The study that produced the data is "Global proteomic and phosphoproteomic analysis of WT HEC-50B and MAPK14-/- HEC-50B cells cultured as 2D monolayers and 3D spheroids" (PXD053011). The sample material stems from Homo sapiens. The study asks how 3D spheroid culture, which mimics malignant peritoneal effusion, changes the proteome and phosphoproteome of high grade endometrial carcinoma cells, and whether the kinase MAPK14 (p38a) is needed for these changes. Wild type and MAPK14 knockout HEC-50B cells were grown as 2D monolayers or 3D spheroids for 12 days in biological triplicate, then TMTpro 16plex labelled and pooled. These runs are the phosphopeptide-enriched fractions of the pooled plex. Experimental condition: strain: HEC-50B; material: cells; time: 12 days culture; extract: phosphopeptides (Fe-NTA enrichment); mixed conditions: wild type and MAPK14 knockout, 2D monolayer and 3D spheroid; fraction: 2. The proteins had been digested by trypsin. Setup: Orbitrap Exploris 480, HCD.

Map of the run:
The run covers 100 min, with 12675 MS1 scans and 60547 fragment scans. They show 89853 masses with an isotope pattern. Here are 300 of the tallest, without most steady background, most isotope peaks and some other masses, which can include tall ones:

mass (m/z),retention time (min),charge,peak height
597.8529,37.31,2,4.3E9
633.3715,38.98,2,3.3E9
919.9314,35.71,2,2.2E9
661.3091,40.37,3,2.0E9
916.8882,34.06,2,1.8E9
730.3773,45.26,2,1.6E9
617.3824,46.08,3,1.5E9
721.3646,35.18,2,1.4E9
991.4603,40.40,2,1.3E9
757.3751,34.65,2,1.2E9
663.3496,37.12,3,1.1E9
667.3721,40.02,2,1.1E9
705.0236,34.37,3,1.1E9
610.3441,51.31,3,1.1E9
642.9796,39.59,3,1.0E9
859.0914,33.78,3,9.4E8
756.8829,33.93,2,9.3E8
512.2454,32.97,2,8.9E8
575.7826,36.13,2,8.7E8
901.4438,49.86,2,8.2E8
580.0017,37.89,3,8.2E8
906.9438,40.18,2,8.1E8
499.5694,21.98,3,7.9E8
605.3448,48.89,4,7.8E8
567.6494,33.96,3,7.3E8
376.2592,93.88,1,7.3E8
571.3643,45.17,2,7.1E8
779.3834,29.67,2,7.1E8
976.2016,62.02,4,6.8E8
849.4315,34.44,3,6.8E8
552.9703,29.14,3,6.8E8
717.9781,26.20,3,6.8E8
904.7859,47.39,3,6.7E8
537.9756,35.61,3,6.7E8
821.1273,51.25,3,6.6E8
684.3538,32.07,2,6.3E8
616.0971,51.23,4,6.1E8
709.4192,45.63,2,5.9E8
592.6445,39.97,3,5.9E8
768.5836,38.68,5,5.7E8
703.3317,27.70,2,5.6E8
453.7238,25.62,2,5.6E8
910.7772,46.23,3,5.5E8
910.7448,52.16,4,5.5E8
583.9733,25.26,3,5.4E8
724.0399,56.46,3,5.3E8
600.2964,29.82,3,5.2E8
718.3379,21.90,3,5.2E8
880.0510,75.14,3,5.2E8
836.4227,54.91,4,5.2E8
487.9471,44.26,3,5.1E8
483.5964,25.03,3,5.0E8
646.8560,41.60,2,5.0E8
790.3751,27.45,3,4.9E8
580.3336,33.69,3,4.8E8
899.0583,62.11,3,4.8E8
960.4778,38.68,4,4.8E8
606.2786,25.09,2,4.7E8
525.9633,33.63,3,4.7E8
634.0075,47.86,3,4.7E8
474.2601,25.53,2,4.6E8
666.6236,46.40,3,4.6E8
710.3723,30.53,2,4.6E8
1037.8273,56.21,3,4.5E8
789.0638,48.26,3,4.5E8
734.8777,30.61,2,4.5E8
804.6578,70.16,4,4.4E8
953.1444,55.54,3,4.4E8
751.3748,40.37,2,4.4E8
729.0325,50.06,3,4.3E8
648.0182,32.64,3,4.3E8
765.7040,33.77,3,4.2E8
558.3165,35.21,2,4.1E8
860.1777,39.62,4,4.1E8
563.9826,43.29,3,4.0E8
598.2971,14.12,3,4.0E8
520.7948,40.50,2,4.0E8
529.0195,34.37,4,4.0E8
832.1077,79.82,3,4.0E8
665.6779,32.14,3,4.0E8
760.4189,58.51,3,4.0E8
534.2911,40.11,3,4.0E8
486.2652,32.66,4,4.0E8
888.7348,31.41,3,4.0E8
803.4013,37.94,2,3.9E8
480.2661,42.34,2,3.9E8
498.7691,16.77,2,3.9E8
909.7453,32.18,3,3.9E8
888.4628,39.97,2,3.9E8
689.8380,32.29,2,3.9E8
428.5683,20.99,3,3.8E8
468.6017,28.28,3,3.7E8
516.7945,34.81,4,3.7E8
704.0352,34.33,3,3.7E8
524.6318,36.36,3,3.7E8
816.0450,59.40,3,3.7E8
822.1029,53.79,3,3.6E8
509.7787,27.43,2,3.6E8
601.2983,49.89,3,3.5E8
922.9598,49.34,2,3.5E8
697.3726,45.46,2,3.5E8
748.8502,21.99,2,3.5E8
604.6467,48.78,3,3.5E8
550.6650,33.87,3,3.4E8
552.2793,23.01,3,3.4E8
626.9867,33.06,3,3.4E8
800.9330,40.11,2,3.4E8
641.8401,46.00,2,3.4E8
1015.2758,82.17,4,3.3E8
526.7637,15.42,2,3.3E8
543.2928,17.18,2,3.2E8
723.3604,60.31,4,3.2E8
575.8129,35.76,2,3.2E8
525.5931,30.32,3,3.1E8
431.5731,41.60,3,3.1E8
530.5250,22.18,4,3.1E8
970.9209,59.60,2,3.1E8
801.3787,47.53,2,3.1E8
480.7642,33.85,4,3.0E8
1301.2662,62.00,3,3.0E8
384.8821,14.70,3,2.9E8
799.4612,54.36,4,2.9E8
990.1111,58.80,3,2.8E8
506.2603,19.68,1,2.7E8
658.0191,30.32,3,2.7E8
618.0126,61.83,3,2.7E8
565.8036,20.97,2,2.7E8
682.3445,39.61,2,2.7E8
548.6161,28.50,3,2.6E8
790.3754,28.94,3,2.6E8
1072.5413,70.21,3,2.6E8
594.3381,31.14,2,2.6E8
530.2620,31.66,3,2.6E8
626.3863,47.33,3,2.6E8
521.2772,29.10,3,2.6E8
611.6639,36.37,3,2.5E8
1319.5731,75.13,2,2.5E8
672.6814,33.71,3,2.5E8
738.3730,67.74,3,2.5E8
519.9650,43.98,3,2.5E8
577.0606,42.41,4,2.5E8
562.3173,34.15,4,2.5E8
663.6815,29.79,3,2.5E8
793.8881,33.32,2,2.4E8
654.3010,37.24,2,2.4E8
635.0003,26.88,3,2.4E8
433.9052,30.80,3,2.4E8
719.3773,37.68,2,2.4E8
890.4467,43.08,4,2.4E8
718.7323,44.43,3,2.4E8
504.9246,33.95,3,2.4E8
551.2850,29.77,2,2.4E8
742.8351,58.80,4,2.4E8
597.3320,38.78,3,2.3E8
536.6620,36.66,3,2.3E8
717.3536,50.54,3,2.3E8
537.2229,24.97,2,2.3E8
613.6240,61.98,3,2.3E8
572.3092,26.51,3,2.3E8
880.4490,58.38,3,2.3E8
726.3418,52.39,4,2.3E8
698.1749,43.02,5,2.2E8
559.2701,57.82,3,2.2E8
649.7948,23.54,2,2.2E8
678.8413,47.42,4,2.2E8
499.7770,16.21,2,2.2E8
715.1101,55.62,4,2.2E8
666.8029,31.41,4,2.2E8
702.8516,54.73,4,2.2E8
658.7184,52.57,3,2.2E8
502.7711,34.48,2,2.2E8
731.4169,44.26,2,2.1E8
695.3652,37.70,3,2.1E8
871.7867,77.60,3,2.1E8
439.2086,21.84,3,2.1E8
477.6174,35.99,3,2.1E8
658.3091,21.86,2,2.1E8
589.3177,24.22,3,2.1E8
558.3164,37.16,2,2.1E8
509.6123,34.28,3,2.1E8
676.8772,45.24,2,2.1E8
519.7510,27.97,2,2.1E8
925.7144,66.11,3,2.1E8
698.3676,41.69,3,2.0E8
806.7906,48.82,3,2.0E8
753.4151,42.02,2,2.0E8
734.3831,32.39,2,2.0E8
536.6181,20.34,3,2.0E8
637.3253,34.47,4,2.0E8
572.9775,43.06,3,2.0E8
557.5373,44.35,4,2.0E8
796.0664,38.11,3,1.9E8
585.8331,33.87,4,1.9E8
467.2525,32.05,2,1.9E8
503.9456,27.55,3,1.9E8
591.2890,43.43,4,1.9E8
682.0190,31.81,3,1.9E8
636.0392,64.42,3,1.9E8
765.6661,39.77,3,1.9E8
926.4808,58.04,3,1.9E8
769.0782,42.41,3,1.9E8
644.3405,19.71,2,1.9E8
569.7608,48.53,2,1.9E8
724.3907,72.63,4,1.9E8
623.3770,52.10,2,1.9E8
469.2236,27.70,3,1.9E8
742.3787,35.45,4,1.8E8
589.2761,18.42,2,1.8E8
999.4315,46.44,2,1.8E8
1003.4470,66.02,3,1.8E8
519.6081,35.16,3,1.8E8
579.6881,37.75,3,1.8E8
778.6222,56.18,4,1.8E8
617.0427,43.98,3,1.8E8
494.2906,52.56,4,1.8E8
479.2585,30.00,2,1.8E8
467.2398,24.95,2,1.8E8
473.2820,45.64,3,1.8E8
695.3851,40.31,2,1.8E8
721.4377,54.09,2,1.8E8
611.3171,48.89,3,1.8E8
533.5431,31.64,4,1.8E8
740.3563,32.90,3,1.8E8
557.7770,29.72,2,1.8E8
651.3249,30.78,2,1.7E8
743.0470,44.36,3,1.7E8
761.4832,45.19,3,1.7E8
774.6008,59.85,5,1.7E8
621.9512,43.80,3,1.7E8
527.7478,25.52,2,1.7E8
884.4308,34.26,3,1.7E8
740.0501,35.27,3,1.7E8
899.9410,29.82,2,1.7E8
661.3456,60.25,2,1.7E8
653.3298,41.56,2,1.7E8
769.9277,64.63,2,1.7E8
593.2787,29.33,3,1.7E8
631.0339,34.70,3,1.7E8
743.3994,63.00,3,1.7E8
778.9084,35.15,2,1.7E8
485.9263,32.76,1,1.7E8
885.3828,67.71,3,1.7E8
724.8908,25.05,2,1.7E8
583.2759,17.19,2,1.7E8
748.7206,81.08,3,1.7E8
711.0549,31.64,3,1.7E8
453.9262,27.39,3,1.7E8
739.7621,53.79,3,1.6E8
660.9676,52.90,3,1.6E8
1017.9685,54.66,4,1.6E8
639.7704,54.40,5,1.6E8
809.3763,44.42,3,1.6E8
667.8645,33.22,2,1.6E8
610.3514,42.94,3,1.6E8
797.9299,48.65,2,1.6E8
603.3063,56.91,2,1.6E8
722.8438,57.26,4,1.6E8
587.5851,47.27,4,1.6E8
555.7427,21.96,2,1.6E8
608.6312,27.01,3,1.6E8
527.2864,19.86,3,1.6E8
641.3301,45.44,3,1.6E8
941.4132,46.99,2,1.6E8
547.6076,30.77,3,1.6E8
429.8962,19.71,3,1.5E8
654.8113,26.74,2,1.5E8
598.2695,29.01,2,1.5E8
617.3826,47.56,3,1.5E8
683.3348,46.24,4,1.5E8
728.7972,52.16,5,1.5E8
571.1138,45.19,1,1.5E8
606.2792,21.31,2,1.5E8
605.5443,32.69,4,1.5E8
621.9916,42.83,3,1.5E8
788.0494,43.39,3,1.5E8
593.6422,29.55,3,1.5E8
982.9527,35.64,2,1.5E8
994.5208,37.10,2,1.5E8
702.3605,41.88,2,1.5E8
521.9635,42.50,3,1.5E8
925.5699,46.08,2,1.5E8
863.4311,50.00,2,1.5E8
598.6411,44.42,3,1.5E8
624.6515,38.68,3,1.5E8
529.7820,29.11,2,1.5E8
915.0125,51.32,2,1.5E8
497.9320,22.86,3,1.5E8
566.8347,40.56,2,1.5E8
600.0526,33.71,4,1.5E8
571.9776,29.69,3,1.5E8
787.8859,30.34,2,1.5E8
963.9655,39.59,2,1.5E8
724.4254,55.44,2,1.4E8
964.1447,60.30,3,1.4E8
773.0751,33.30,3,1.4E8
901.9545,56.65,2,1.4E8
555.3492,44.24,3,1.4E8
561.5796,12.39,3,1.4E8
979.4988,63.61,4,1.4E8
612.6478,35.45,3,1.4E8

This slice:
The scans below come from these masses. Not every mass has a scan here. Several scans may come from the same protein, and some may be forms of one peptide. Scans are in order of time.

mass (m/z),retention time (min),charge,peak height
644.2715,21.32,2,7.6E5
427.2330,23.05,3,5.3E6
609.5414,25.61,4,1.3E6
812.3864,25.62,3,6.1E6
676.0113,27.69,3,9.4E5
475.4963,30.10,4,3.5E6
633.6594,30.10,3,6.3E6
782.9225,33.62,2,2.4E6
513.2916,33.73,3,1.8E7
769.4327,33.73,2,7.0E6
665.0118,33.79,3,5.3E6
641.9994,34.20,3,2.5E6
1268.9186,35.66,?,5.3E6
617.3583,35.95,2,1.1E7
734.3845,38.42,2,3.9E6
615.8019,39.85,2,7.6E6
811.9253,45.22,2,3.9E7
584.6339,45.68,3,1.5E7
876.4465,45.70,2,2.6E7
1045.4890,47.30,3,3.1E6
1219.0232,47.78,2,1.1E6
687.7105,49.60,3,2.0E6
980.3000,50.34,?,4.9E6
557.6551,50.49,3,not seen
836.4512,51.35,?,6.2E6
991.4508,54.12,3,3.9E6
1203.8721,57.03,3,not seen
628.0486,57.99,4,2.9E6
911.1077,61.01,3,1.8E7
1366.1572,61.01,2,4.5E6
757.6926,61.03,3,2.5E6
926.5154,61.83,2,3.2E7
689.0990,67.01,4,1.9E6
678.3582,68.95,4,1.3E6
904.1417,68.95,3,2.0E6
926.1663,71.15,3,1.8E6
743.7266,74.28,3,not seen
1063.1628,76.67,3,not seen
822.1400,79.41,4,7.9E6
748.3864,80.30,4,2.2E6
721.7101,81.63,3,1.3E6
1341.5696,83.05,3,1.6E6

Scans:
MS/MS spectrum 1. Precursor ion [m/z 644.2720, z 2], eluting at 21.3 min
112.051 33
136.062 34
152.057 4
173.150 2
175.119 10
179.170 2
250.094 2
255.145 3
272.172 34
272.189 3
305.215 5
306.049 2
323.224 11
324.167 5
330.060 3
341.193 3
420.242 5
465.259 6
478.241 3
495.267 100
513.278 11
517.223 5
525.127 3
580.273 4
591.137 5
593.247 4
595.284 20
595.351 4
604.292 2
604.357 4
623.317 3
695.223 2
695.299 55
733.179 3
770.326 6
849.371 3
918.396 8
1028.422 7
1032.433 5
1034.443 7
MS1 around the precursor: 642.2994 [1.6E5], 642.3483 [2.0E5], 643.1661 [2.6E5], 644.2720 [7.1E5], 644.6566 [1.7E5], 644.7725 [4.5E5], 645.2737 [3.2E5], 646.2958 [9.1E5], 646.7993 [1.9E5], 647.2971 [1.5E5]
Fragment matches: y1 (175.119), y2 (272.172), y5 (593.247), b1 (420.242), b2 (580.273), b3 (695.299), b5 (849.371), y2-NH3 (255.145), y3-H3PO4 (341.193), y5-H3PO4 (495.267), y7-H3PO4 (770.326), b6-H3PO4 (918.396), prec-H3PO4++ (595.284), whole tag (305.215)
Suggested sequence: (+304.21)-DC(+57.02)DPGS(+79.97)PR
ID confidence: 0.99
Other contenders: none

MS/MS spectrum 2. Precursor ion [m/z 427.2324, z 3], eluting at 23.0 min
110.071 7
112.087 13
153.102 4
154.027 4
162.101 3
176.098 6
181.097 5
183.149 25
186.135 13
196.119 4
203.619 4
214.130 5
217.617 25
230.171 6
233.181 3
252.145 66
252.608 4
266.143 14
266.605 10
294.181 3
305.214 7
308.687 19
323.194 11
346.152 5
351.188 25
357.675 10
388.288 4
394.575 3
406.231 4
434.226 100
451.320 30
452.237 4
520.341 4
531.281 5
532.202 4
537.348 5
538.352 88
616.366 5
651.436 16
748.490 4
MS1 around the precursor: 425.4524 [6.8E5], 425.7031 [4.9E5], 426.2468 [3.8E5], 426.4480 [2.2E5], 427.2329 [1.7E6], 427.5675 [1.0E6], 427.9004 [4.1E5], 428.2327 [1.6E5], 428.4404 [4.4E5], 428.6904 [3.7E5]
Fragment matches: y4 (531.281), y4++ (266.143), R-NH3 immonium (112.087), whole tag (305.214)
Suggested sequence: (+304.21)-DSELNELR
ID confidence: 0.60
Other contenders: none

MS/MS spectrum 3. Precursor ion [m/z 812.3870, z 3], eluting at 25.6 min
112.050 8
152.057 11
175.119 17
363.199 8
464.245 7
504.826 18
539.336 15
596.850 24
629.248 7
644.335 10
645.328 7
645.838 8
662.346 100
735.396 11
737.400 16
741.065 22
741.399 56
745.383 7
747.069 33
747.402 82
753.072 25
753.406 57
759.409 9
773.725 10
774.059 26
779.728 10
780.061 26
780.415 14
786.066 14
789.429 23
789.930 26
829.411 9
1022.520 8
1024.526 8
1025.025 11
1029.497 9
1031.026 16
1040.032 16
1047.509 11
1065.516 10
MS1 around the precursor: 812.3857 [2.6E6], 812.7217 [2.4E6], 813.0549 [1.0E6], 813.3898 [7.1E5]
Fragment matches: y1 (175.119), y3 (363.199), y4 (464.245), y6 (662.346), b3++ (504.826), b5++ (645.838), y6-H2O (644.335), y7-H3PO4 (745.383), y11-H3PO4 (1047.509), b4-H3PO4++ (539.336), b5-H3PO4++ (596.850), prec-H3PO4+++ (779.728), prec-H3PO4+++ 13C (780.061)
Suggested sequence: (+304.21)-K(+304.21)RDS(+79.97)DAGSST(+79.97)PTTSTR
ID confidence: 0.90
Other contenders: none

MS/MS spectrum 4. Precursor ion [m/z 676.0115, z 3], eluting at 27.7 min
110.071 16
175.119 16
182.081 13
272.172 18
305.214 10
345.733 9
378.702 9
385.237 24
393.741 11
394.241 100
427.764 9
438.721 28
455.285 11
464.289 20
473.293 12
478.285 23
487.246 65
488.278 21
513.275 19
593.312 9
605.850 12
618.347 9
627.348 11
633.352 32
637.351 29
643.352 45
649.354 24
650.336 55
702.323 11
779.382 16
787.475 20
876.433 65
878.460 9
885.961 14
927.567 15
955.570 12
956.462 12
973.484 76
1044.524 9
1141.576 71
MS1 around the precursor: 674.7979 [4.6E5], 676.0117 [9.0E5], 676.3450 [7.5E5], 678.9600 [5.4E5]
Fragment matches: y1 (175.119), y2 (272.172), y5 (593.312), y6 (650.336), y7 (779.382), y8 (876.433), y8++ (438.721), y9 (973.484), y9++ (487.246), y10 (1044.524), y11 (1141.576), y9-NH3 (956.462), b5-H3PO4 (787.475), b5-H3PO4++ (394.241), b7-H3PO4 (955.570), b7-H3PO4++ (478.285), prec-H3PO4+++ (643.352), H immonium (110.071), whole tag (305.214)
Suggested sequence: (+304.21)-RVASS(+79.97)PAPPEGPSHPR
ID confidence: 0.95
Other contenders: none

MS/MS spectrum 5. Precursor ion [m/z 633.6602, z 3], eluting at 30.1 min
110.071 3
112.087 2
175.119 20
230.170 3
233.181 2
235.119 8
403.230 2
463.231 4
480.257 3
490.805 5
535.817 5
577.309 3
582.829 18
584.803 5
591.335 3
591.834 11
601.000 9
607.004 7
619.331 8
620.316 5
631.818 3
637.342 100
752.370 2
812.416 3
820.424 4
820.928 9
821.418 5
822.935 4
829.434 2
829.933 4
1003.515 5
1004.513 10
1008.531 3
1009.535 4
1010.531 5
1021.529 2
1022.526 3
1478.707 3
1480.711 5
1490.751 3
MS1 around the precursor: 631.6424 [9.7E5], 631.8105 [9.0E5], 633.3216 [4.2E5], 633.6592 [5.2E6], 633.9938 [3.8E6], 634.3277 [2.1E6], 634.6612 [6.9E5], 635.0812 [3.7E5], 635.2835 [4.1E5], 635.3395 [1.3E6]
Fragment matches: y1 (175.119), y3 (403.230), y5 (637.342), y6 (752.370), b3++ (490.805), b5++ (631.818), y5-H2O (619.331), y5-NH3 (620.316), b5-H3PO4++ (582.829), prec-H3PO4+++ (601.000), internal PH (235.119), internal DPHL (463.231), H immonium (110.071), R-NH3 immonium (112.087)
Suggested sequence: (+304.21)-K(+304.21)QDS(+79.97)DPHLDR
ID confidence: 0.99
Other contenders: none

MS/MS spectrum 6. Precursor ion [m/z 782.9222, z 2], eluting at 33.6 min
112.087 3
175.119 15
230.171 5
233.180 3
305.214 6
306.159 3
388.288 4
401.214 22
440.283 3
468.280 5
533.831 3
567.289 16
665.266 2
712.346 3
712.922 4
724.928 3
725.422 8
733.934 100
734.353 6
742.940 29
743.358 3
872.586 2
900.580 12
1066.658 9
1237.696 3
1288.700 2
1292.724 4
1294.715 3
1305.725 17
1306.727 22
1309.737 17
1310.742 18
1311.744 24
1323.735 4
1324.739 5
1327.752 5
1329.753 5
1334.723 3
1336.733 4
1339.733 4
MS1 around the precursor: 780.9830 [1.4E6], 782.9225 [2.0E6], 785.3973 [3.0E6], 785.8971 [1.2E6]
Fragment matches: y1 (175.119), y3 (401.214), y5 (665.266), b1 (468.280), b2 (900.580), y5-H3PO4 (567.289), b4-H3PO4 (1066.658), b4-H3PO4++ (533.831), a1 (440.283), a2 (872.586), prec-H3PO4++ (733.934), R-NH3 immonium (112.087), whole tag (305.214)
Suggested sequence: (+304.21)-YK(+304.21)PS(+79.97)PER
ID confidence: 0.95
Other contenders: none

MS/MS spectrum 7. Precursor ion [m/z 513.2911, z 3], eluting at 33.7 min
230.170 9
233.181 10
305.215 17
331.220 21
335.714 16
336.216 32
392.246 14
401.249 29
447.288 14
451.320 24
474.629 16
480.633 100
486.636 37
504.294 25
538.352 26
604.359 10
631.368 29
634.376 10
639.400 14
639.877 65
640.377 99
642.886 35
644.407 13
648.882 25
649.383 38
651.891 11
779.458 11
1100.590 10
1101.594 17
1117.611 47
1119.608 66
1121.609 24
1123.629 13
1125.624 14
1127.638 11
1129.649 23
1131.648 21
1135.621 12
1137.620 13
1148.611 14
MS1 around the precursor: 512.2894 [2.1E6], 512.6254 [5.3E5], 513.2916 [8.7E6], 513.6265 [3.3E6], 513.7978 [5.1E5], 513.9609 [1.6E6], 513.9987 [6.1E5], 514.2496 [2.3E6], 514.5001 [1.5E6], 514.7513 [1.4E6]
Fragment matches: y1 (451.320), y2 (538.352), y3 (639.400), b1 (392.246), b3++ (331.220), y5-H3PO4 (779.458), b3-NH3 (644.407), b5-H3PO4++ (401.249), prec-H3PO4+++ (480.633), whole tag (305.215)
Suggested sequence: (+304.21)-SLRAS(+79.97)TSK(+304.21)
ID confidence: 0.98
Other contenders: none

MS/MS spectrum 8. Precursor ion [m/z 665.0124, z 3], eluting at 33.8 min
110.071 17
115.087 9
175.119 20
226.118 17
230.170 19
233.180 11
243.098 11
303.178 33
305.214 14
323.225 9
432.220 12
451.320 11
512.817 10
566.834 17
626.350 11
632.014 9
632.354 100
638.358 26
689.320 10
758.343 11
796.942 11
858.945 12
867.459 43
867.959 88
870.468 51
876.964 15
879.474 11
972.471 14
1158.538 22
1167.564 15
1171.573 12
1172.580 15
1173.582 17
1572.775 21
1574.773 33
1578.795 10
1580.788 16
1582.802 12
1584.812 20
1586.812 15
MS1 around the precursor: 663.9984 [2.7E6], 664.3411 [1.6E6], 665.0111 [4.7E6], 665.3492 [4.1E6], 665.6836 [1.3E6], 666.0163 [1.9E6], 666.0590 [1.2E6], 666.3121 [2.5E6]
Fragment matches: y1 (175.119), y2 (303.178), y3 (432.220), y5 (689.320), b4++ (512.817), y6-H3PO4 (758.343), y8-H3PO4 (972.471), y10-H3PO4 (1158.538), b9-H3PO4++ (796.942), prec-H3PO4+++ (632.354), whole tag (305.214)
Suggested sequence: (+304.21)-K(+304.21)GETLS(+79.97)QEEQR
ID confidence: 0.99
Other contenders: none

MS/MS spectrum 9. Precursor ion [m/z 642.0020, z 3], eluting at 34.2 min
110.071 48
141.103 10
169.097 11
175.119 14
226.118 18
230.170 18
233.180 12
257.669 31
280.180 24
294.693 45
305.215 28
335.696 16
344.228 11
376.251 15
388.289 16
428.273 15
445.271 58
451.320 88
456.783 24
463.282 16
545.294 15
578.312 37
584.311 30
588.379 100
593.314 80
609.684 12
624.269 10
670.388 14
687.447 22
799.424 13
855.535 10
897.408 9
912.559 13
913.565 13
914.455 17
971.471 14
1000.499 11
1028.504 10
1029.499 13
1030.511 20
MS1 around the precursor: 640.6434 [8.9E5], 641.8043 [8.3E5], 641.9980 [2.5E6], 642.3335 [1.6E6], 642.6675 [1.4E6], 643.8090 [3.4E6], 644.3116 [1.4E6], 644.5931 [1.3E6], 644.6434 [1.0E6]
Fragment matches: y1 (451.320), y2 (588.379), y2++ (294.693), y3 (687.447), y3++ (344.228), y5 (855.535), y5++ (428.273), y6 (912.559), y6++ (456.783), b1 (376.251), b5 (897.408), b2-H3PO4 (445.271), b4-H3PO4 (670.388), b5-H3PO4 (799.424), b6-H3PO4 (914.455), b7-H3PO4 (971.471), internal PA-CO (141.103), internal PA (169.097), internal PQ (226.118), H immonium (110.071), whole tag (305.215), y6 13C (913.565)
Suggested sequence: (+304.21)-AS(+79.97)PQEN(+0.98)GPAVHK(+304.21)
ID confidence: 0.90
Other contenders: none

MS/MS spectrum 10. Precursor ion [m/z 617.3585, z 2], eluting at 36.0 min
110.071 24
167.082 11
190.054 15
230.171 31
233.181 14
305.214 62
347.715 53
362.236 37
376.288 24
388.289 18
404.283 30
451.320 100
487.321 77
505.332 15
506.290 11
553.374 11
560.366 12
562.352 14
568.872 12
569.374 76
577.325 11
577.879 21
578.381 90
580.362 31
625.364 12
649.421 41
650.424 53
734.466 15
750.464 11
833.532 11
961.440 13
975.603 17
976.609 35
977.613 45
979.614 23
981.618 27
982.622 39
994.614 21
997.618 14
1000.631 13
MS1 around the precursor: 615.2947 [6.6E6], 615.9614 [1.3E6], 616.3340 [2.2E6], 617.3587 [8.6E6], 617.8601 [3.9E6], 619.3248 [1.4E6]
Fragment matches: no ion series assigned
Suggested sequence: unidentified

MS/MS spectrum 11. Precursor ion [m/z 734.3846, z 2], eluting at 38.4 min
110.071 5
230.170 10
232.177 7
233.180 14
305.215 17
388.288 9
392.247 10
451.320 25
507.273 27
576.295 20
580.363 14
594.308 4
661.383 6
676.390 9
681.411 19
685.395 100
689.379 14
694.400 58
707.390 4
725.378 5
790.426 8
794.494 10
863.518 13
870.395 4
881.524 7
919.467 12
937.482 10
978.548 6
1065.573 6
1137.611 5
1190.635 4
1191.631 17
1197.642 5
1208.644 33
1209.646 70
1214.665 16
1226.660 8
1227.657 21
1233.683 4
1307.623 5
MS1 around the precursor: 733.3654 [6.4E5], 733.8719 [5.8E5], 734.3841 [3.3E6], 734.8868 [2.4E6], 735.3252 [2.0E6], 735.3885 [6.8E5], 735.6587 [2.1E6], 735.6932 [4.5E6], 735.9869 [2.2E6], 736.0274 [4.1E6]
Fragment matches: y1 (451.320), y2 (580.363), y3 (681.411), y4 (794.494), b1 (392.247), b2 (507.273), y5-H3PO4 (863.518), y6-H3PO4 (978.548), b3-H3PO4 (576.295), b4-H3PO4 (689.379), b5-H3PO4 (790.426), b5-H2O (870.395), b6-H3PO4 (919.467), prec-H3PO4++ (685.395), prec-H2O++ (725.378), whole tag (305.215)
Suggested sequence: (+304.21)-SDS(+79.97)LTEK(+304.21)
ID confidence: 0.99
Other contenders: none

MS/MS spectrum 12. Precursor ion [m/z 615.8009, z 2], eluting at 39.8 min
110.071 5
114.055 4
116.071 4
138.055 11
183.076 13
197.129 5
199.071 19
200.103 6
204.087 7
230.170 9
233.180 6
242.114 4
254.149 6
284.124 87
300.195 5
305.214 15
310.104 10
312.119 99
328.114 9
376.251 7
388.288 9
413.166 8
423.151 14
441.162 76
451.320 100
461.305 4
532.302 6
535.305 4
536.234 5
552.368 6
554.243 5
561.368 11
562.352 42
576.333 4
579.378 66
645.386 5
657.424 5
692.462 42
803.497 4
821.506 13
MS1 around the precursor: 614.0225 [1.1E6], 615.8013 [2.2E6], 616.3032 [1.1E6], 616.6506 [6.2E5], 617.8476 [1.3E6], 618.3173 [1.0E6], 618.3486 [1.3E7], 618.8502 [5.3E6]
Fragment matches: y1 (451.320), y2 (579.378), y3 (692.462), y4 (821.506), b1 (114.055), y2-H2O (561.368), y2-NH3 (562.352), y4-H2O (803.497), b2-H3PO4 (183.076), b3-H3PO4 (312.119), b4-H3PO4 (441.162), b5-H3PO4 (554.243), whole tag (305.214)
Suggested sequence: (+42.01)-AS(+79.97)EELQK(+304.21)
ID confidence: 0.99
Other contenders: none

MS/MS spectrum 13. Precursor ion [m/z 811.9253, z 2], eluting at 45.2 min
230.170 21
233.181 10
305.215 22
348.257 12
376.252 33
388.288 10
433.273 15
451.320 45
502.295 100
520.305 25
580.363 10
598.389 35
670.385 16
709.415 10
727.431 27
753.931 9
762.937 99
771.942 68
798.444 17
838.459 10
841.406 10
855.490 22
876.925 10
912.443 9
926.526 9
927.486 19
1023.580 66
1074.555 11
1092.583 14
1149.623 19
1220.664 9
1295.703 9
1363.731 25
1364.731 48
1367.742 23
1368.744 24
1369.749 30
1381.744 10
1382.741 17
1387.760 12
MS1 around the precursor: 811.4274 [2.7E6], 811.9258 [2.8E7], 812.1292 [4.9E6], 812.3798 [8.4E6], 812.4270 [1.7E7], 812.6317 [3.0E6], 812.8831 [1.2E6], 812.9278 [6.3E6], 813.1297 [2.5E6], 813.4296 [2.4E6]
Fragment matches: y1 (451.320), y2 (598.389), y3 (727.431), y4 (855.490), y5 (926.526), y6 (1023.580), b1 (376.252), b2 (433.273), y3-H2O (709.415), y4-NH3 (838.459), y8-H3PO4 (1149.623), b3-H3PO4 (502.295), b5-H3PO4 (670.385), b6-H3PO4 (798.444), b7-H3PO4 (927.486), b8-H3PO4 (1074.555), a1 (348.257), prec-H3PO4++ (762.937), whole tag (305.215)
Suggested sequence: (+304.21)-AGS(+79.97)PAQEFK(+304.21)
ID confidence: 0.99
Other contenders: none

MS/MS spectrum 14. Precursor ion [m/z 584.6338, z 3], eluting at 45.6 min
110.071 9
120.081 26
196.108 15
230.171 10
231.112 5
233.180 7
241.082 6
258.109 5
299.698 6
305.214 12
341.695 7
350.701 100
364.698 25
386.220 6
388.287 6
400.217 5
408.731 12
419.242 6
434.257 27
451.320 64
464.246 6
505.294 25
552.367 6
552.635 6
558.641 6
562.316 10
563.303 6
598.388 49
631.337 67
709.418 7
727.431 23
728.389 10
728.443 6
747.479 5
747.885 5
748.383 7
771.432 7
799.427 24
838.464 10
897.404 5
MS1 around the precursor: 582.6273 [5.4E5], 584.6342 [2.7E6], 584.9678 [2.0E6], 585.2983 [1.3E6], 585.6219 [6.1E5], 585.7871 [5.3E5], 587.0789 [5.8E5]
Against scan 13, the neutral mass is about 129.04 Da heavier. Shared peaks include scan 13's y1, y2 and y3. Moved by the same mass: that scan's b1 to 505.294 (b2 here), b2 to 562.316 (b3 here).
Fragment matches: y1 (451.320), y2 (598.388), y2++ (299.698), y3 (727.431), b1 (434.257), b2 (505.294), b3 (562.316), b6 (897.404), y3-H2O (709.418), y4-NH3 (838.464), y4-H2O++ (419.242), b4-H3PO4 (631.337), b5-H3PO4 (728.389), b6-H3PO4 (799.427), internal QE (258.109), F immonium (120.081), whole tag (305.214)
Suggested sequence: (+304.21)-EAGS(+79.97)PAQEFK(+304.21)
ID confidence: 0.99
Other contenders: none

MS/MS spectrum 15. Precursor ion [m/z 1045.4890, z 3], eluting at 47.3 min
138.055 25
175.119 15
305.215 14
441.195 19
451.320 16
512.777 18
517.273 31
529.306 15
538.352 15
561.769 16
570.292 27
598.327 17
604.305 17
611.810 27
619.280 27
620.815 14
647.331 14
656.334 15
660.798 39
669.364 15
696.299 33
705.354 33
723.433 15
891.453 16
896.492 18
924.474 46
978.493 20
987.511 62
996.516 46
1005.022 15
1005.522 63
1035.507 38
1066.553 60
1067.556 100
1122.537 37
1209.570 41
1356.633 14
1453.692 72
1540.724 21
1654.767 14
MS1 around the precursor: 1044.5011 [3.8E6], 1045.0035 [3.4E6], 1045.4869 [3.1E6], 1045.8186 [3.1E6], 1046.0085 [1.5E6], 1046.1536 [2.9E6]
Fragment matches: y1 (175.119), y5 (517.273), y6 (604.305), y7 (705.354), y9 (891.453), y10 (978.493), y11 (1035.507), y13 (1209.570), y14 (1356.633), y15 (1453.692), y16 (1540.724), y17 (1654.767), b2 (529.306), b3 (696.299), b6++ (441.195), b8 (1122.537), b8++ (561.769), b9++ (619.280), b3-H3PO4 (598.327), b4-H3PO4 (669.364), b7-H3PO4 (896.492), b8-H3PO4++ (512.777), b9-H3PO4++ (570.292), b10-H3PO4++ (620.815), b10-H2O++ (660.798), b11-H3PO4++ (656.334), whole tag (305.215)
Suggested sequence: (+304.21)-SHS(+79.97)AGGLQDTAANSPFSSGSSVTSPSGTR
ID confidence: 0.65
Other contenders: (+304.21)-S(+79.97)HSAGGLQDTAANSPFSSGSSVTSPSGTR (0.25)
Positional isomers that this scan does not fully resolve.

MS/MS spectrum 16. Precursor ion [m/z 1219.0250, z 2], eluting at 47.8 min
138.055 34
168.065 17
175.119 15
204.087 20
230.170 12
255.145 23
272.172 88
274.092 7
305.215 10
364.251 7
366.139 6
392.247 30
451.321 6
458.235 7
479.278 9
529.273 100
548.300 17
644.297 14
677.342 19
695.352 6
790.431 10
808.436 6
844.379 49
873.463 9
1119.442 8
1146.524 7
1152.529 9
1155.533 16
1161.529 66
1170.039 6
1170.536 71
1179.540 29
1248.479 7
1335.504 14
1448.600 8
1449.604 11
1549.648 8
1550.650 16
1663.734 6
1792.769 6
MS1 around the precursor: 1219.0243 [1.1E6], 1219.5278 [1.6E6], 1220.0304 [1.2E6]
Fragment matches: y1 (175.119), y2 (272.172), y4 (458.235), y5 (529.273), y6 (644.297), y8 (844.379), y10 (1119.442), y11 (1248.479), y12 (1335.504), y13 (1448.600), b1 (392.247), b2 (479.278), b4 (695.352), b5 (808.436), y2-NH3 (255.145), b3-H2O (548.300), b4-H2O (677.342), b5-H2O (790.431), a1 (364.251), prec-H3PO4++ (1170.039), whole tag (305.215), y13 13C (1449.604)
Suggested sequence: (+304.21)-SSSEIT(+79.97)LSEC(+57.02)DAEDAGEPR
ID confidence: 0.65
Other contenders: (+304.21)-SSS(+79.97)EITLSEC(+57.02)DAEDAGEPR (0.30)
Positional isomers that this scan does not fully resolve.

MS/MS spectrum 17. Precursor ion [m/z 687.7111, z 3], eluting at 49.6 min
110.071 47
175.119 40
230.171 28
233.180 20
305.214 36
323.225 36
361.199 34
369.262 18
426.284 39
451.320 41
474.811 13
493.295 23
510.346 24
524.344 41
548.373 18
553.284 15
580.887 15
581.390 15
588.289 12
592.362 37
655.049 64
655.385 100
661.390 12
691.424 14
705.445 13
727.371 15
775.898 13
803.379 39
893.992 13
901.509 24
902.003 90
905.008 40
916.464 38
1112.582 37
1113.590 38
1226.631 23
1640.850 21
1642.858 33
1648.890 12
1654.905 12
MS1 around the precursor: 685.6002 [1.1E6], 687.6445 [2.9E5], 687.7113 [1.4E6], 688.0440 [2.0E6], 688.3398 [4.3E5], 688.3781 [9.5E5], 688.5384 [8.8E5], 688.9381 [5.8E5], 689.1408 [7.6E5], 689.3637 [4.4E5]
Fragment matches: y1 (175.119), y2 (361.199), b1++ (369.262), b2++ (426.284), b3++ (474.811), b4++ (524.344), b5++ (580.887), y5-H3PO4 (588.289), y7-H3PO4 (803.379), y8-H3PO4 (916.464), y10-H3PO4 (1112.582), y11-H3PO4 (1226.631), prec-H3PO4+++ (655.049), whole tag (305.214), b5++ 13C (581.390), prec-H3PO4+++ 13C (655.385), y10-H3PO4 13C (1113.590)
Suggested sequence: (+304.21)-K(+304.21)NPVISQTGS(+79.97)WR
ID confidence: 0.75
Other contenders: (+304.21)-K(+304.21)NPVISQT(+79.97)GSWR (0.25)
Positional isomers that this scan does not fully resolve.

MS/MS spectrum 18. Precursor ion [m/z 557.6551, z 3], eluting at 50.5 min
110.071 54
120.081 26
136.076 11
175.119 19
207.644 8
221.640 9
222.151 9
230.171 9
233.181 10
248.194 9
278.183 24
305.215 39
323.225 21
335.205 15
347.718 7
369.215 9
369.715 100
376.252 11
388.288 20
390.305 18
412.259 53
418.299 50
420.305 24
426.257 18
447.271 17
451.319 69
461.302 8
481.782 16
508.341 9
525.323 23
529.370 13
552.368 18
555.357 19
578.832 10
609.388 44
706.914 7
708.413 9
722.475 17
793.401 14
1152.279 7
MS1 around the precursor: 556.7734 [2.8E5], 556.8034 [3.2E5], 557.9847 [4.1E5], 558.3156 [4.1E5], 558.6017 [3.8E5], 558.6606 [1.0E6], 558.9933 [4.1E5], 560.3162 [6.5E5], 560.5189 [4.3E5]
Fragment matches: y1 (451.319), y2 (552.368), y3 (609.388), y4 (722.475), b1 (418.299), b2 (555.357), b2++ (278.183), b3++ (335.205), b4-H3PO4++ (369.715), b5-H3PO4++ (426.257), a1 (390.305), H immonium (110.071), whole tag (305.215)
Suggested sequence: (+304.21)-LHNS(+79.97)LIGTK(+304.21)
ID confidence: 0.98
Other contenders: none

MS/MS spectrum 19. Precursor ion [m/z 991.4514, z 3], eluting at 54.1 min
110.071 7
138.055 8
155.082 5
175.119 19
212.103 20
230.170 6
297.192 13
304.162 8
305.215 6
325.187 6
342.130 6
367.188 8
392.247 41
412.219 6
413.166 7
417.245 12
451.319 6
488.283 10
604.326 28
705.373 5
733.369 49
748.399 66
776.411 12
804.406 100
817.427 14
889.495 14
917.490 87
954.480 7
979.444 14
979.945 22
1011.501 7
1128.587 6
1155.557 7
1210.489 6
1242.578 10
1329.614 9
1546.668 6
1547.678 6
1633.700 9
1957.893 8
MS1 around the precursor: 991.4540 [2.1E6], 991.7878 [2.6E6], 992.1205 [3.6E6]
Fragment matches: y1 (175.119), y2 (304.162), y3 (417.245), y4 (488.283), y6 (748.399), b1 (392.247), b3 (604.326), b4 (733.369), b5 (804.406), b6 (917.490), b9 (1128.587), y7-H3PO4 (817.427), y8-H3PO4 (954.480), y9-H3PO4 (1011.501), y11-H3PO4 (1155.557), y12-H3PO4 (1242.578), y13-H3PO4 (1329.614), y15-H3PO4 (1546.668), y16-H3PO4 (1633.700), y20-H3PO4 (1957.893), y20-H3PO4++ (979.444), a4 (705.373), a5 (776.411), a6 (889.495), internal PG (155.082), internal PGG (212.103), internal LPGG (325.187), internal PDE (342.130), internal PGGLS (412.219), internal PDEA (413.166), H immonium (110.071), whole tag (305.215), y20-H3PO4++ 13C (979.945), y15-H3PO4 13C (1547.678)
Suggested sequence: (+304.21)-SPDEALPGGLSGC(+57.02)SSGSGHS(+79.97)PYALER
ID confidence: 0.99
Other contenders: none

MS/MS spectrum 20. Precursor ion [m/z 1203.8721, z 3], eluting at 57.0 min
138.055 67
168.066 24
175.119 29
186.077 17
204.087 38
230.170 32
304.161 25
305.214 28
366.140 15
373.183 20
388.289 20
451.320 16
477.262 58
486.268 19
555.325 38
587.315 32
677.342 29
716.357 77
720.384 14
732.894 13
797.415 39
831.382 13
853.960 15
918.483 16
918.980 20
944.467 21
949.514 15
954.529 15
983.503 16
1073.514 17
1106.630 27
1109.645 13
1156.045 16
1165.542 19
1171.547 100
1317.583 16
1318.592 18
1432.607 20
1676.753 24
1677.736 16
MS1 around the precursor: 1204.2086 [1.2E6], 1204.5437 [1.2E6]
Fragment matches: y1 (175.119), y2 (304.161), b2 (477.262), b4 (677.342), b5 (1109.645), b5++ (555.325), b8++ (732.894), b9++ (797.415), b10++ (853.960), b11++ (918.483), y3-H3PO4 (373.183), y4-H3PO4 (486.268), y5-H3PO4 (587.315), y6-H3PO4 (716.357), y7-H3PO4 (831.382), y8-H3PO4 (944.467), y9-H3PO4 (1073.514), y11-H3PO4 (1317.583), y12-H3PO4 (1432.607), whole tag (305.214), b11++ 13C (918.980), y11-H3PO4 13C (1318.592)
Suggested sequence: (+304.21)-GDAEK(+304.21)PEEELEEDDDEELDETLS(+79.97)ER
ID confidence: 0.99
Other contenders: none

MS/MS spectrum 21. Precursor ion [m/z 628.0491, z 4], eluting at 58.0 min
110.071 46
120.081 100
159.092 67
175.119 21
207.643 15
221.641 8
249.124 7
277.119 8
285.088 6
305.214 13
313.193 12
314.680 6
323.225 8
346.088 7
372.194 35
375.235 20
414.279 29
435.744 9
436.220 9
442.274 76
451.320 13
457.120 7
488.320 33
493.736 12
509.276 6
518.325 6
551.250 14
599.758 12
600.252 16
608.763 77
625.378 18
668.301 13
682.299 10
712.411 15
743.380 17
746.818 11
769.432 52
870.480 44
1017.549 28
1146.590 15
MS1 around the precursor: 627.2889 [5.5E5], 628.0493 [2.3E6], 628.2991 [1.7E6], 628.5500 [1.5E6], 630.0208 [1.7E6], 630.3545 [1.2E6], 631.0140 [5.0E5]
Fragment matches: y1 (175.119), y3 (375.235), y4 (488.320), y5 (625.378), y5++ (313.193), y6 (712.411), y7 (769.432), y8 (870.480), y8++ (435.744), y9 (1017.549), y9++ (509.276), y10 (1146.590), b1 (442.274), b1++ (221.641), b2++ (314.680), b3 (743.380), b3++ (372.194), b4++ (436.220), b5++ (493.736), b6++ (551.250), b7++ (608.763), b8++ (682.299), b9++ (746.818), b7-H2O++ (599.758), b7-NH3++ (600.252), a1 (414.279), internal FT (249.124), internal FE (277.119), internal DDD (346.088), H immonium (110.071), F immonium (120.081), W immonium (159.092), whole tag (305.214)
Suggested sequence: (+304.21)-HWDQDDDFEFTGSHLTVR
ID confidence: 0.99
Other contenders: none

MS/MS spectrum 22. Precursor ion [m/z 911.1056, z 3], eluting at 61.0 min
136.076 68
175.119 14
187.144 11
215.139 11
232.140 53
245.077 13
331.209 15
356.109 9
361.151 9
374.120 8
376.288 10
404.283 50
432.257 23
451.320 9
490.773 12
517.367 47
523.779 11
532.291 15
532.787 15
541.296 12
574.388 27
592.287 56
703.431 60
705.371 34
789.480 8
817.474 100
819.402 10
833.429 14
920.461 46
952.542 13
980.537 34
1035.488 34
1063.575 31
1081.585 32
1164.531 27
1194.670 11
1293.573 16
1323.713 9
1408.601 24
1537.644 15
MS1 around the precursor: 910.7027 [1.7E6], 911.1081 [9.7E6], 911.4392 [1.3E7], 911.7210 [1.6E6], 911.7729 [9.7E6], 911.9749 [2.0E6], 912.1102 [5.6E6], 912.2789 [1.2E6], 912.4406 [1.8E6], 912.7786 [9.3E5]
Fragment matches: y1 (175.119), y2 (232.140), y3 (331.209), y4 (432.257), y5 (592.287), y6 (705.371), y7 (833.429), y8 (920.461), y9 (1035.488), y10 (1164.531), y11 (1293.573), y12 (1408.601), y13 (1537.644), b1 (404.283), b2 (517.367), b3 (574.388), b4 (703.431), b5 (817.474), b6 (980.537), b7 (1081.585), b8 (1194.670), b9 (1323.713), b7-H2O (1063.575), a1 (376.288), a5 (789.480), a6 (952.542), internal TL-CO (187.144), internal TL (215.139), internal ED (245.077), internal EDE-H2O (356.109), internal C(+57.02)TV (361.151), internal EDE (374.120), Y immonium (136.076)
Suggested sequence: (+304.21)-VLGENYTLEDEEDSQIC(+57.02)TVGR
ID confidence: 0.99
Other contenders: none

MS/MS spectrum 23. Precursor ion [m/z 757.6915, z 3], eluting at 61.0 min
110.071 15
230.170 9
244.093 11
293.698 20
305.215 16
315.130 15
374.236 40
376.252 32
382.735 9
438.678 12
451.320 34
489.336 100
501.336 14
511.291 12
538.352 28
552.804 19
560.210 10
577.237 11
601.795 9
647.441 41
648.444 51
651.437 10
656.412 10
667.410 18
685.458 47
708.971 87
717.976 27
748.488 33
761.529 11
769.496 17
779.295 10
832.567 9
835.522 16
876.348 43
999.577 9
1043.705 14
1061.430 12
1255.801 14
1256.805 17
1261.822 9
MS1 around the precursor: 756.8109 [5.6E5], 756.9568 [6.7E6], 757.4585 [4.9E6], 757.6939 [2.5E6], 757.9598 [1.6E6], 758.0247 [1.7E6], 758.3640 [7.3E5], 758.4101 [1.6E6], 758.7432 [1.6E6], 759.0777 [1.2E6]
Fragment matches: no ion series assigned
Suggested sequence: none found

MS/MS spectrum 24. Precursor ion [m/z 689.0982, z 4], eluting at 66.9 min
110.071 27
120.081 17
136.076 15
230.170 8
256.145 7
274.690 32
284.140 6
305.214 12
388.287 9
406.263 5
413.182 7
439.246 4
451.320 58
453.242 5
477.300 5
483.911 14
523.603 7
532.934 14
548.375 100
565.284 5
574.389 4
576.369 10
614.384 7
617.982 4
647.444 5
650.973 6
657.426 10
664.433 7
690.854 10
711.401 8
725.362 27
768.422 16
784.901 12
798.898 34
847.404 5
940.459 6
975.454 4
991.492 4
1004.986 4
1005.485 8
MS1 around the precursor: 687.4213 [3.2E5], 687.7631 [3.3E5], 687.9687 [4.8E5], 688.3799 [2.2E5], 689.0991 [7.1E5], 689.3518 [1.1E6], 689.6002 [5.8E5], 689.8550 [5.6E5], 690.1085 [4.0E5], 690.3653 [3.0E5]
Fragment matches: y1 (451.320), y2 (548.375), y2++ (274.690), y3 (647.444), b1 (406.263), b2 (477.300), b4 (711.401), b5 (768.422), b6++ (453.242), b10++ (690.854), b11-H3PO4++ (725.362), b12-H3PO4++ (798.898), b14-H3PO4++ (940.459), b15-H3PO4++ (1004.986), internal PW-CO (256.145), internal PW (284.140), internal PWE (413.182), H immonium (110.071), F immonium (120.081), Y immonium (136.076), whole tag (305.214), b15-H3PO4++ 13C (1005.485)
Suggested sequence: (+304.21)-TAAYGHFGRDS(+79.97)FPWEVPK(+304.21)
ID confidence: 0.99
Other contenders: none

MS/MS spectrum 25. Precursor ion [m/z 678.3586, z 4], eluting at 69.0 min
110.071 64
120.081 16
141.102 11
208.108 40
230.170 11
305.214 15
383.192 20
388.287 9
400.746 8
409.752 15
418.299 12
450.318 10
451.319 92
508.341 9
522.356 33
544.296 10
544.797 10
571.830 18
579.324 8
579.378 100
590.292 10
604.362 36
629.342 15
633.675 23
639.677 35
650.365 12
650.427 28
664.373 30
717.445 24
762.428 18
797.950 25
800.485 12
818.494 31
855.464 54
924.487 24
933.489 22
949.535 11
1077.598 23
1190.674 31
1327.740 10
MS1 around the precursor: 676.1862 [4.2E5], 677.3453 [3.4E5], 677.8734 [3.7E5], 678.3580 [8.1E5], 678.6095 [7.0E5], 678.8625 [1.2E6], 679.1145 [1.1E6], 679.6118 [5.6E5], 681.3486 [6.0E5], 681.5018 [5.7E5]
Fragment matches: y1 (451.319), y2 (522.356), y3 (579.378), b1 (418.299), b3 (604.362), b4 (717.445), b5 (818.494), b6 (949.535), b7 (1077.598), b8 (1190.674), b9 (1327.740), b9++ (664.373), b11++ (762.428), b12++ (797.950), b13++ (855.464), b5-H2O (800.485), b15-H3PO4++ (933.489), internal PVAD (383.192), H immonium (110.071), whole tag (305.214)
Suggested sequence: (+304.21)-LGELTMQLHPVADSS(+79.97)PAGAK(+304.21)
ID confidence: 0.85
Other contenders: (+304.21)-LGELTMQLHPVADS(+79.97)SPAGAK(+304.21) (0.15)
Positional isomers that this scan does not fully resolve.

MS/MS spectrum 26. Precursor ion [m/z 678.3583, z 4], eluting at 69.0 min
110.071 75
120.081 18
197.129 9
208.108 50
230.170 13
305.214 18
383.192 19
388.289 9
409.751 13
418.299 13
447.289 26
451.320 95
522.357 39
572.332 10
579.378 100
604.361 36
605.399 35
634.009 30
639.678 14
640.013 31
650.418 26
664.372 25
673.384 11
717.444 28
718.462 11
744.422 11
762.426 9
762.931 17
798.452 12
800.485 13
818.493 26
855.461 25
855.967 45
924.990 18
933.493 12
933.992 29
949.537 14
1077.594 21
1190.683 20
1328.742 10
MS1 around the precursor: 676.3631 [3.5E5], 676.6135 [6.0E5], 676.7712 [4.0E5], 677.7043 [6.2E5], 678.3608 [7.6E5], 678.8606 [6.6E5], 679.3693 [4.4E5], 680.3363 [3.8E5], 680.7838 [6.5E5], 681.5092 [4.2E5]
Same precursor as scan 25 and at about the same time. The peaks in common include scan 25's b7, b8, b9++, b11++, b13++, y1, y2 and y3.
Fragment matches: y1 (451.320), y2 (522.357), y3 (579.378), y4 (650.418), b1 (418.299), b3 (604.361), b4 (717.444), b5 (818.493), b6 (949.537), b7 (1077.594), b8 (1190.683), b9++ (664.372), b11++ (762.426), b13++ (855.461), b5-H2O (800.485), b15-H3PO4++ (933.493), internal PV (197.129), internal PVAD (383.192), H immonium (110.071), whole tag (305.214), b13++ 13C (855.967)
Suggested sequence: (+304.21)-LGELTMQLHPVADSS(+79.97)PAGAK(+304.21)
ID confidence: 0.80
Other contenders: (+304.21)-LGELTMQLHPVADS(+79.97)SPAGAK(+304.21) (0.20)
Positional isomers that this scan does not fully resolve.

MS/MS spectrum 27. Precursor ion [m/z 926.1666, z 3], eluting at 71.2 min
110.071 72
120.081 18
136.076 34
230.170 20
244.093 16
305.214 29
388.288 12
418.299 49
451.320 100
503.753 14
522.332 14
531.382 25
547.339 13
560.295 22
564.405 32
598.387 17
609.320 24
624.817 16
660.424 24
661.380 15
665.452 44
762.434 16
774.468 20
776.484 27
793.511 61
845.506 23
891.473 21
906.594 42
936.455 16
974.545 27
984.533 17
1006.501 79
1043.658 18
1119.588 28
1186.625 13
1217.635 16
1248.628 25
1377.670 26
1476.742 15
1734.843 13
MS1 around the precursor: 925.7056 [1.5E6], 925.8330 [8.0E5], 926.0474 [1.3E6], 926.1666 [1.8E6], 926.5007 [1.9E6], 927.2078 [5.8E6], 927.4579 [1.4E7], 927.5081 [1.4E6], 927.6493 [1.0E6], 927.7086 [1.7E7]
Fragment matches: y1 (451.320), y2 (564.405), y3 (665.452), y4 (793.511), y5 (906.594), y6 (1043.658), y6++ (522.332), b1 (418.299), b2 (547.339), b3 (661.380), b4 (762.434), b5 (891.473), b6 (1006.501), b7 (1119.588), b8 (1248.628), b9 (1377.670), b10 (1476.742), y4-NH3 (776.484), internal EN (244.093), H immonium (110.071), whole tag (305.214)
Suggested sequence: (+304.21)-LENTEDIEEVEQHIQTIK(+304.21)
ID confidence: 0.99
Other contenders: none

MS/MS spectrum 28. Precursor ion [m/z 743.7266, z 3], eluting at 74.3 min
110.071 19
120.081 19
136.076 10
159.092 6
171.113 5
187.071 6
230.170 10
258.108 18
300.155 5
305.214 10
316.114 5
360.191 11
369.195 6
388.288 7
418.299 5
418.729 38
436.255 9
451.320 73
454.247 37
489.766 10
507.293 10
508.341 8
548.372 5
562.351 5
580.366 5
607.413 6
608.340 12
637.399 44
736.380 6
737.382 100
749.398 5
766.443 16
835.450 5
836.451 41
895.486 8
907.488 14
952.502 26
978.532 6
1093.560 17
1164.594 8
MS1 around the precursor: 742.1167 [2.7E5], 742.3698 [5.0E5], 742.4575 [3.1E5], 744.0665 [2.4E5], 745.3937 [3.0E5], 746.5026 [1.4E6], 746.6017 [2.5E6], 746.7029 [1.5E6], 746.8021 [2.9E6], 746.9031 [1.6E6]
Fragment matches: y1 (451.320), y2 (637.399), y3 (766.443), y4 (895.486), y5 (952.502), b1 (436.255), b2 (507.293), b3 (608.340), b4 (737.382), b5 (836.451), b6 (907.488), b7 (978.532), b8 (1093.560), b9 (1164.594), internal VA (171.113), internal AD (187.071), internal AAD (258.108), internal EVA (300.155), internal GEE (316.114), W immonium (159.092), whole tag (305.214)
Suggested sequence: (+304.21)-MATEVAADALGEEWK(+304.21)
ID confidence: 0.99
Other contenders: none

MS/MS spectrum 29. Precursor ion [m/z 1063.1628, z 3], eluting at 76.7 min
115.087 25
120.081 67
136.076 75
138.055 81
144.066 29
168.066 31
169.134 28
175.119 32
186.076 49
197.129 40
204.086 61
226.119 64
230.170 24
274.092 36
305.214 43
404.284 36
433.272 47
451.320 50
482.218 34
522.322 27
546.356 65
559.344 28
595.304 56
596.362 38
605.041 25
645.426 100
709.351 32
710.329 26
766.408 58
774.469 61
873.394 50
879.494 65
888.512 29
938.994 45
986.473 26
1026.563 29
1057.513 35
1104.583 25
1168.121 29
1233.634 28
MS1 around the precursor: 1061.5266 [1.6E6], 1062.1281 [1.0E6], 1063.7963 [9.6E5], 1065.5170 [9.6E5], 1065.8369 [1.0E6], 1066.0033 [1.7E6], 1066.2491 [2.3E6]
Fragment matches: no ion series assigned
Suggested sequence: no peptide assigned

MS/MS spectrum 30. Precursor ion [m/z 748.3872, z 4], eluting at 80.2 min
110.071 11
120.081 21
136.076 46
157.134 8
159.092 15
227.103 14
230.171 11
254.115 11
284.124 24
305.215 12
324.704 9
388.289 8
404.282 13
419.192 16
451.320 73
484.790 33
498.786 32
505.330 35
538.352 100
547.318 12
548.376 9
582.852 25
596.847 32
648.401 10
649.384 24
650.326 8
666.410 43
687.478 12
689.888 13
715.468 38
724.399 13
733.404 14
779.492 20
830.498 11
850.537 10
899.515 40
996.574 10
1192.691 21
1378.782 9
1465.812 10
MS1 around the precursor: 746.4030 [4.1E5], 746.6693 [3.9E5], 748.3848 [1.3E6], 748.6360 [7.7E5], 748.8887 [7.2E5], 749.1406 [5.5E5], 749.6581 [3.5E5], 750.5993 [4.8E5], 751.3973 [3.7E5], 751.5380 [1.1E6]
Fragment matches: y1 (451.320), y2 (538.352), y3 (666.410), y4 (779.492), y5 (850.537), b1 (404.282), b2 (505.330), b4 (715.468), b5 (830.498), y3-H2O (648.401), y3-NH3 (649.384), y3-H2O++ (324.704), b6-H3PO4 (899.515), b7-H3PO4 (996.574), b9-H3PO4 (1192.691), b11-H3PO4 (1465.812), internal PE (227.103), internal PEG (284.124), Y immonium (136.076), W immonium (159.092), whole tag (305.215)
Suggested sequence: (+304.21)-VTPIDS(+79.97)PPVWSPEGYMALQSK(+304.21)
ID confidence: 0.99
Other contenders: none

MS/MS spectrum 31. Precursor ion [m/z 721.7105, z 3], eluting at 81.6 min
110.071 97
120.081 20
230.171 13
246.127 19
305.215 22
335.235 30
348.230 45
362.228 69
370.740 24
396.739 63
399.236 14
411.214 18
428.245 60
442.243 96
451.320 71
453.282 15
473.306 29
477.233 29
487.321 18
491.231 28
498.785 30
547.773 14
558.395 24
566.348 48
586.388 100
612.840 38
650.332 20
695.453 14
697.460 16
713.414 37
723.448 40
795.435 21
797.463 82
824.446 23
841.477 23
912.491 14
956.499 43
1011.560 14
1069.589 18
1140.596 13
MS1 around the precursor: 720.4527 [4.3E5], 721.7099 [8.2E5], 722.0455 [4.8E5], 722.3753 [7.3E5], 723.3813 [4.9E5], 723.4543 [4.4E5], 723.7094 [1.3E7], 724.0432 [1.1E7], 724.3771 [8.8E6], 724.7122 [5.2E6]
Fragment matches: y1 (451.320), y2 (566.348), y3 (713.414), y4 (841.477), y5 (956.499), y6 (1069.589), b4++ (411.214), b5++ (491.231), b6++ (547.773), y4-NH3 (824.446), b2-H3PO4 (473.306), b3-H3PO4 (586.388), b4-H3PO4 (723.448), b4-H3PO4++ (362.228), b5-H3PO4++ (442.243), b6-H3PO4++ (498.785), b8-H3PO4++ (612.840), H immonium (110.071), F immonium (120.081), whole tag (305.215)
Suggested sequence: (+304.21)-VS(+79.97)LHC(+57.02)LLDQFDK(+304.21)
ID confidence: 0.99
Other contenders: none

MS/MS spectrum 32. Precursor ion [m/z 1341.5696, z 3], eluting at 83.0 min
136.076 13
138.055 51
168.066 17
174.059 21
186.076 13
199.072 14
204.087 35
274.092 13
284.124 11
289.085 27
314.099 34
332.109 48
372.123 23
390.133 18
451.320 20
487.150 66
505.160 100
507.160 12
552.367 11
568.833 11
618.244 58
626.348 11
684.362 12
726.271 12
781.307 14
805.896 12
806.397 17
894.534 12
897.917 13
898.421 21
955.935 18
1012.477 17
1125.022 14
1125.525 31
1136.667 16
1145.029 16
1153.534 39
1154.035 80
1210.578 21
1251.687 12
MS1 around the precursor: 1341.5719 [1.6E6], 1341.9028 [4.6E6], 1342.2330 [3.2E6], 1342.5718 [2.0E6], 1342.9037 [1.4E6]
Fragment matches: y1 (451.320), y2 (552.367), y5 (894.534), y7 (1136.667), y7++ (568.833), y8 (1251.687), y8++ (626.348), y11++ (805.896), b1 (174.059), b2 (289.085), b3 (390.133), b4 (505.160), b5 (618.244), b6 (781.307), y13-H3PO4++ (897.917), y17-H3PO4++ (1125.022), y18-H3PO4++ (1153.534), b3-H2O (372.123), b4-H2O (487.150), internal GPE (284.124), internal DTD-H2O (314.099), internal DTD (332.109), Y immonium (136.076), y11++ 13C (806.397), y13-H3PO4++ 13C (898.421), y17-H3PO4++ 13C (1125.525), y18-H3PO4++ 13C (1154.035)
Suggested sequence: (+42.01)-MDTDLYDEFGNYIGPELDS(+79.97)DEDDDELGRETK(+304.21)
ID confidence: 0.99
Other contenders: none

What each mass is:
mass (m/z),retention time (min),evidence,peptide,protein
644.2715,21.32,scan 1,(+304.21)-DC(+57.02)DPGS(+79.97)PR,HDLBP
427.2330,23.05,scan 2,(+304.21)-DSELNELR (uncertain),"NAV2, if the peptide is right"
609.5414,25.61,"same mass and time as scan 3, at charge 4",(+304.21)-K(+304.21)RDS(+79.97)DAGSST(+79.97)PTTSTR,SMARCA4
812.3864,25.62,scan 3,(+304.21)-K(+304.21)RDS(+79.97)DAGSST(+79.97)PTTSTR,SMARCA4
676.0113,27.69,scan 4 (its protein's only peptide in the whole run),(+304.21)-RVASS(+79.97)PAPPEGPSHPR,CIT (rests on one peptide)
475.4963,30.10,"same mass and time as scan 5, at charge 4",(+304.21)-K(+304.21)QDS(+79.97)DPHLDR,NAV2
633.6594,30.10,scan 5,(+304.21)-K(+304.21)QDS(+79.97)DPHLDR,NAV2
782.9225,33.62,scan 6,(+304.21)-YK(+304.21)PS(+79.97)PER,SIPA1L3 (or a close relative)
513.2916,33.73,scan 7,(+304.21)-SLRAS(+79.97)TSK(+304.21),RPS6
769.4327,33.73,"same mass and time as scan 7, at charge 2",(+304.21)-SLRAS(+79.97)TSK(+304.21),RPS6
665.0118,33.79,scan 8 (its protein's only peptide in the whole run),(+304.21)-K(+304.21)GETLS(+79.97)QEEQR,CHKB (rests on one peptide)
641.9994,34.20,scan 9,(+304.21)-AS(+79.97)PQEN(+0.98)GPAVHK(+304.21),PRRC2B
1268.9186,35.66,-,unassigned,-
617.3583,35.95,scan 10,unassigned,-
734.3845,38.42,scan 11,(+304.21)-SDS(+79.97)LTEK(+304.21),SMARCA4
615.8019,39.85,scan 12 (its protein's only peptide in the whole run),(+42.01)-AS(+79.97)EELQK(+304.21),CACYBP (rests on one peptide)
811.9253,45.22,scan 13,(+304.21)-AGS(+79.97)PAQEFK(+304.21),PRRC2B
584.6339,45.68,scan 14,(+304.21)-EAGS(+79.97)PAQEFK(+304.21),PRRC2B
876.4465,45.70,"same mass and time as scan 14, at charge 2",(+304.21)-EAGS(+79.97)PAQEFK(+304.21),PRRC2B
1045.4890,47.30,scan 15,(+304.21)-SHS(+79.97)AGGLQDTAANSPFSSGSSVTSPSGTR (site uncertain),NAV2
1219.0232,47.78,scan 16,(+304.21)-SSSEIT(+79.97)LSEC(+57.02)DAEDAGEPR (site uncertain),SIPA1L3
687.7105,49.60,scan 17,(+304.21)-K(+304.21)NPVISQTGS(+79.97)WR (site uncertain),NAV2
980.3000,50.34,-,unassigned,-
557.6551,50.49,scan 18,(+304.21)-LHNS(+79.97)LIGTK(+304.21),HDLBP
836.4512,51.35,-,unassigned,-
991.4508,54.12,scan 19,(+304.21)-SPDEALPGGLSGC(+57.02)SSGSGHS(+79.97)PYALER,PRRC2B
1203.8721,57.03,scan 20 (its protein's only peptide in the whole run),(+304.21)-GDAEK(+304.21)PEEELEEDDDEELDETLS(+79.97)ER,TOMM22 (rests on one peptide)
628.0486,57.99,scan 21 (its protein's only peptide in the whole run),(+304.21)-HWDQDDDFEFTGSHLTVR,KDM1A (rests on one peptide)
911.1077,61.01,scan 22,(+304.21)-VLGENYTLEDEEDSQIC(+57.02)TVGR,EFTUD2
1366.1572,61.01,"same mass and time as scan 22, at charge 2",(+304.21)-VLGENYTLEDEEDSQIC(+57.02)TVGR,EFTUD2
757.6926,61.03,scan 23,unassigned,-
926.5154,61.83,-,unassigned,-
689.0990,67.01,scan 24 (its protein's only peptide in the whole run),(+304.21)-TAAYGHFGRDS(+79.97)FPWEVPK(+304.21),MAT2A (rests on one peptide)
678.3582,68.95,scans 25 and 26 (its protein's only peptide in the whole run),(+304.21)-LGELTMQLHPVADSS(+79.97)PAGAK(+304.21) (site uncertain),BACC1 (rests on one peptide)
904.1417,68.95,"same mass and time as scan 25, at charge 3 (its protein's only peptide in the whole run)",(+304.21)-LGELTMQLHPVADSS(+79.97)PAGAK(+304.21) (site uncertain),BACC1 (rests on one peptide)
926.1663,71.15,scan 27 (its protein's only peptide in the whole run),(+304.21)-LENTEDIEEVEQHIQTIK(+304.21),LMBRD1 (rests on one peptide)
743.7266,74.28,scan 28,(+304.21)-MATEVAADALGEEWK(+304.21),RPS6
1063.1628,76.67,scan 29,unassigned,-
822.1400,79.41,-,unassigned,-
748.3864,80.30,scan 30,(+304.21)-VTPIDS(+79.97)PPVWSPEGYMALQSK(+304.21),PRRC2B
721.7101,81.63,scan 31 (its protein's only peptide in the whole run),(+304.21)-VS(+79.97)LHC(+57.02)LLDQFDK(+304.21),DENND6A (rests on one peptide)
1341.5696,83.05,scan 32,(+42.01)-MDTDLYDEFGNYIGPELDS(+79.97)DEDDDELGRETK(+304.21),EFTUD2

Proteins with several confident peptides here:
- Scans 1 and 18: 2 peptides of Vigilin (HDLBP, Q00341). These scans cover residues 664-672 and 939-946 of its 1268 residues.
- Scans 3 and 11: 2 peptides of SWI/SNF-related matrix-associated actin-dependent regulator of chromatin subfamily A member 4 (SMARCA4, P51532). These scans cover residues 1380-1386 and 1414-1429 of its 1647 residues.
- Scans 5, 15 and 17: 3 peptides of Neuron navigator 2 (NAV2, Q8IVL1). These scans cover residues 1050-1061, 1499-1508 and 1536-1564 of its 2488 residues. Scan 2 may belong here too.
- Scans 6 and 16: 2 peptides of Signal-induced proliferation-associated 1-like protein 3 (SIPA1L3, O60292). These scans cover residues 170-188 and 1172-1178 of its 1781 residues. 1 of the peptides could also come from a close relative.
- Scans 7 and 28: 2 peptides of Small ribosomal subunit protein eS6 (RPS6, P62753). These scans cover residues 32-46 and 236-243 of its 249 residues.
- Scans 9, 13, 14, 19 and 30: 5 peptides of Protein PRRC2B (PRRC2B, Q5JSZ5). These scans cover residues 562-573, 610-619, 735-755 and 1470-1495 of its 2229 residues.
- Scans 22 and 32: 2 peptides of 116 kDa U5 small nuclear ribonucleoprotein component (EFTUD2, Q15029). These scans cover residues 1-31 and 509-529 of its 972 residues.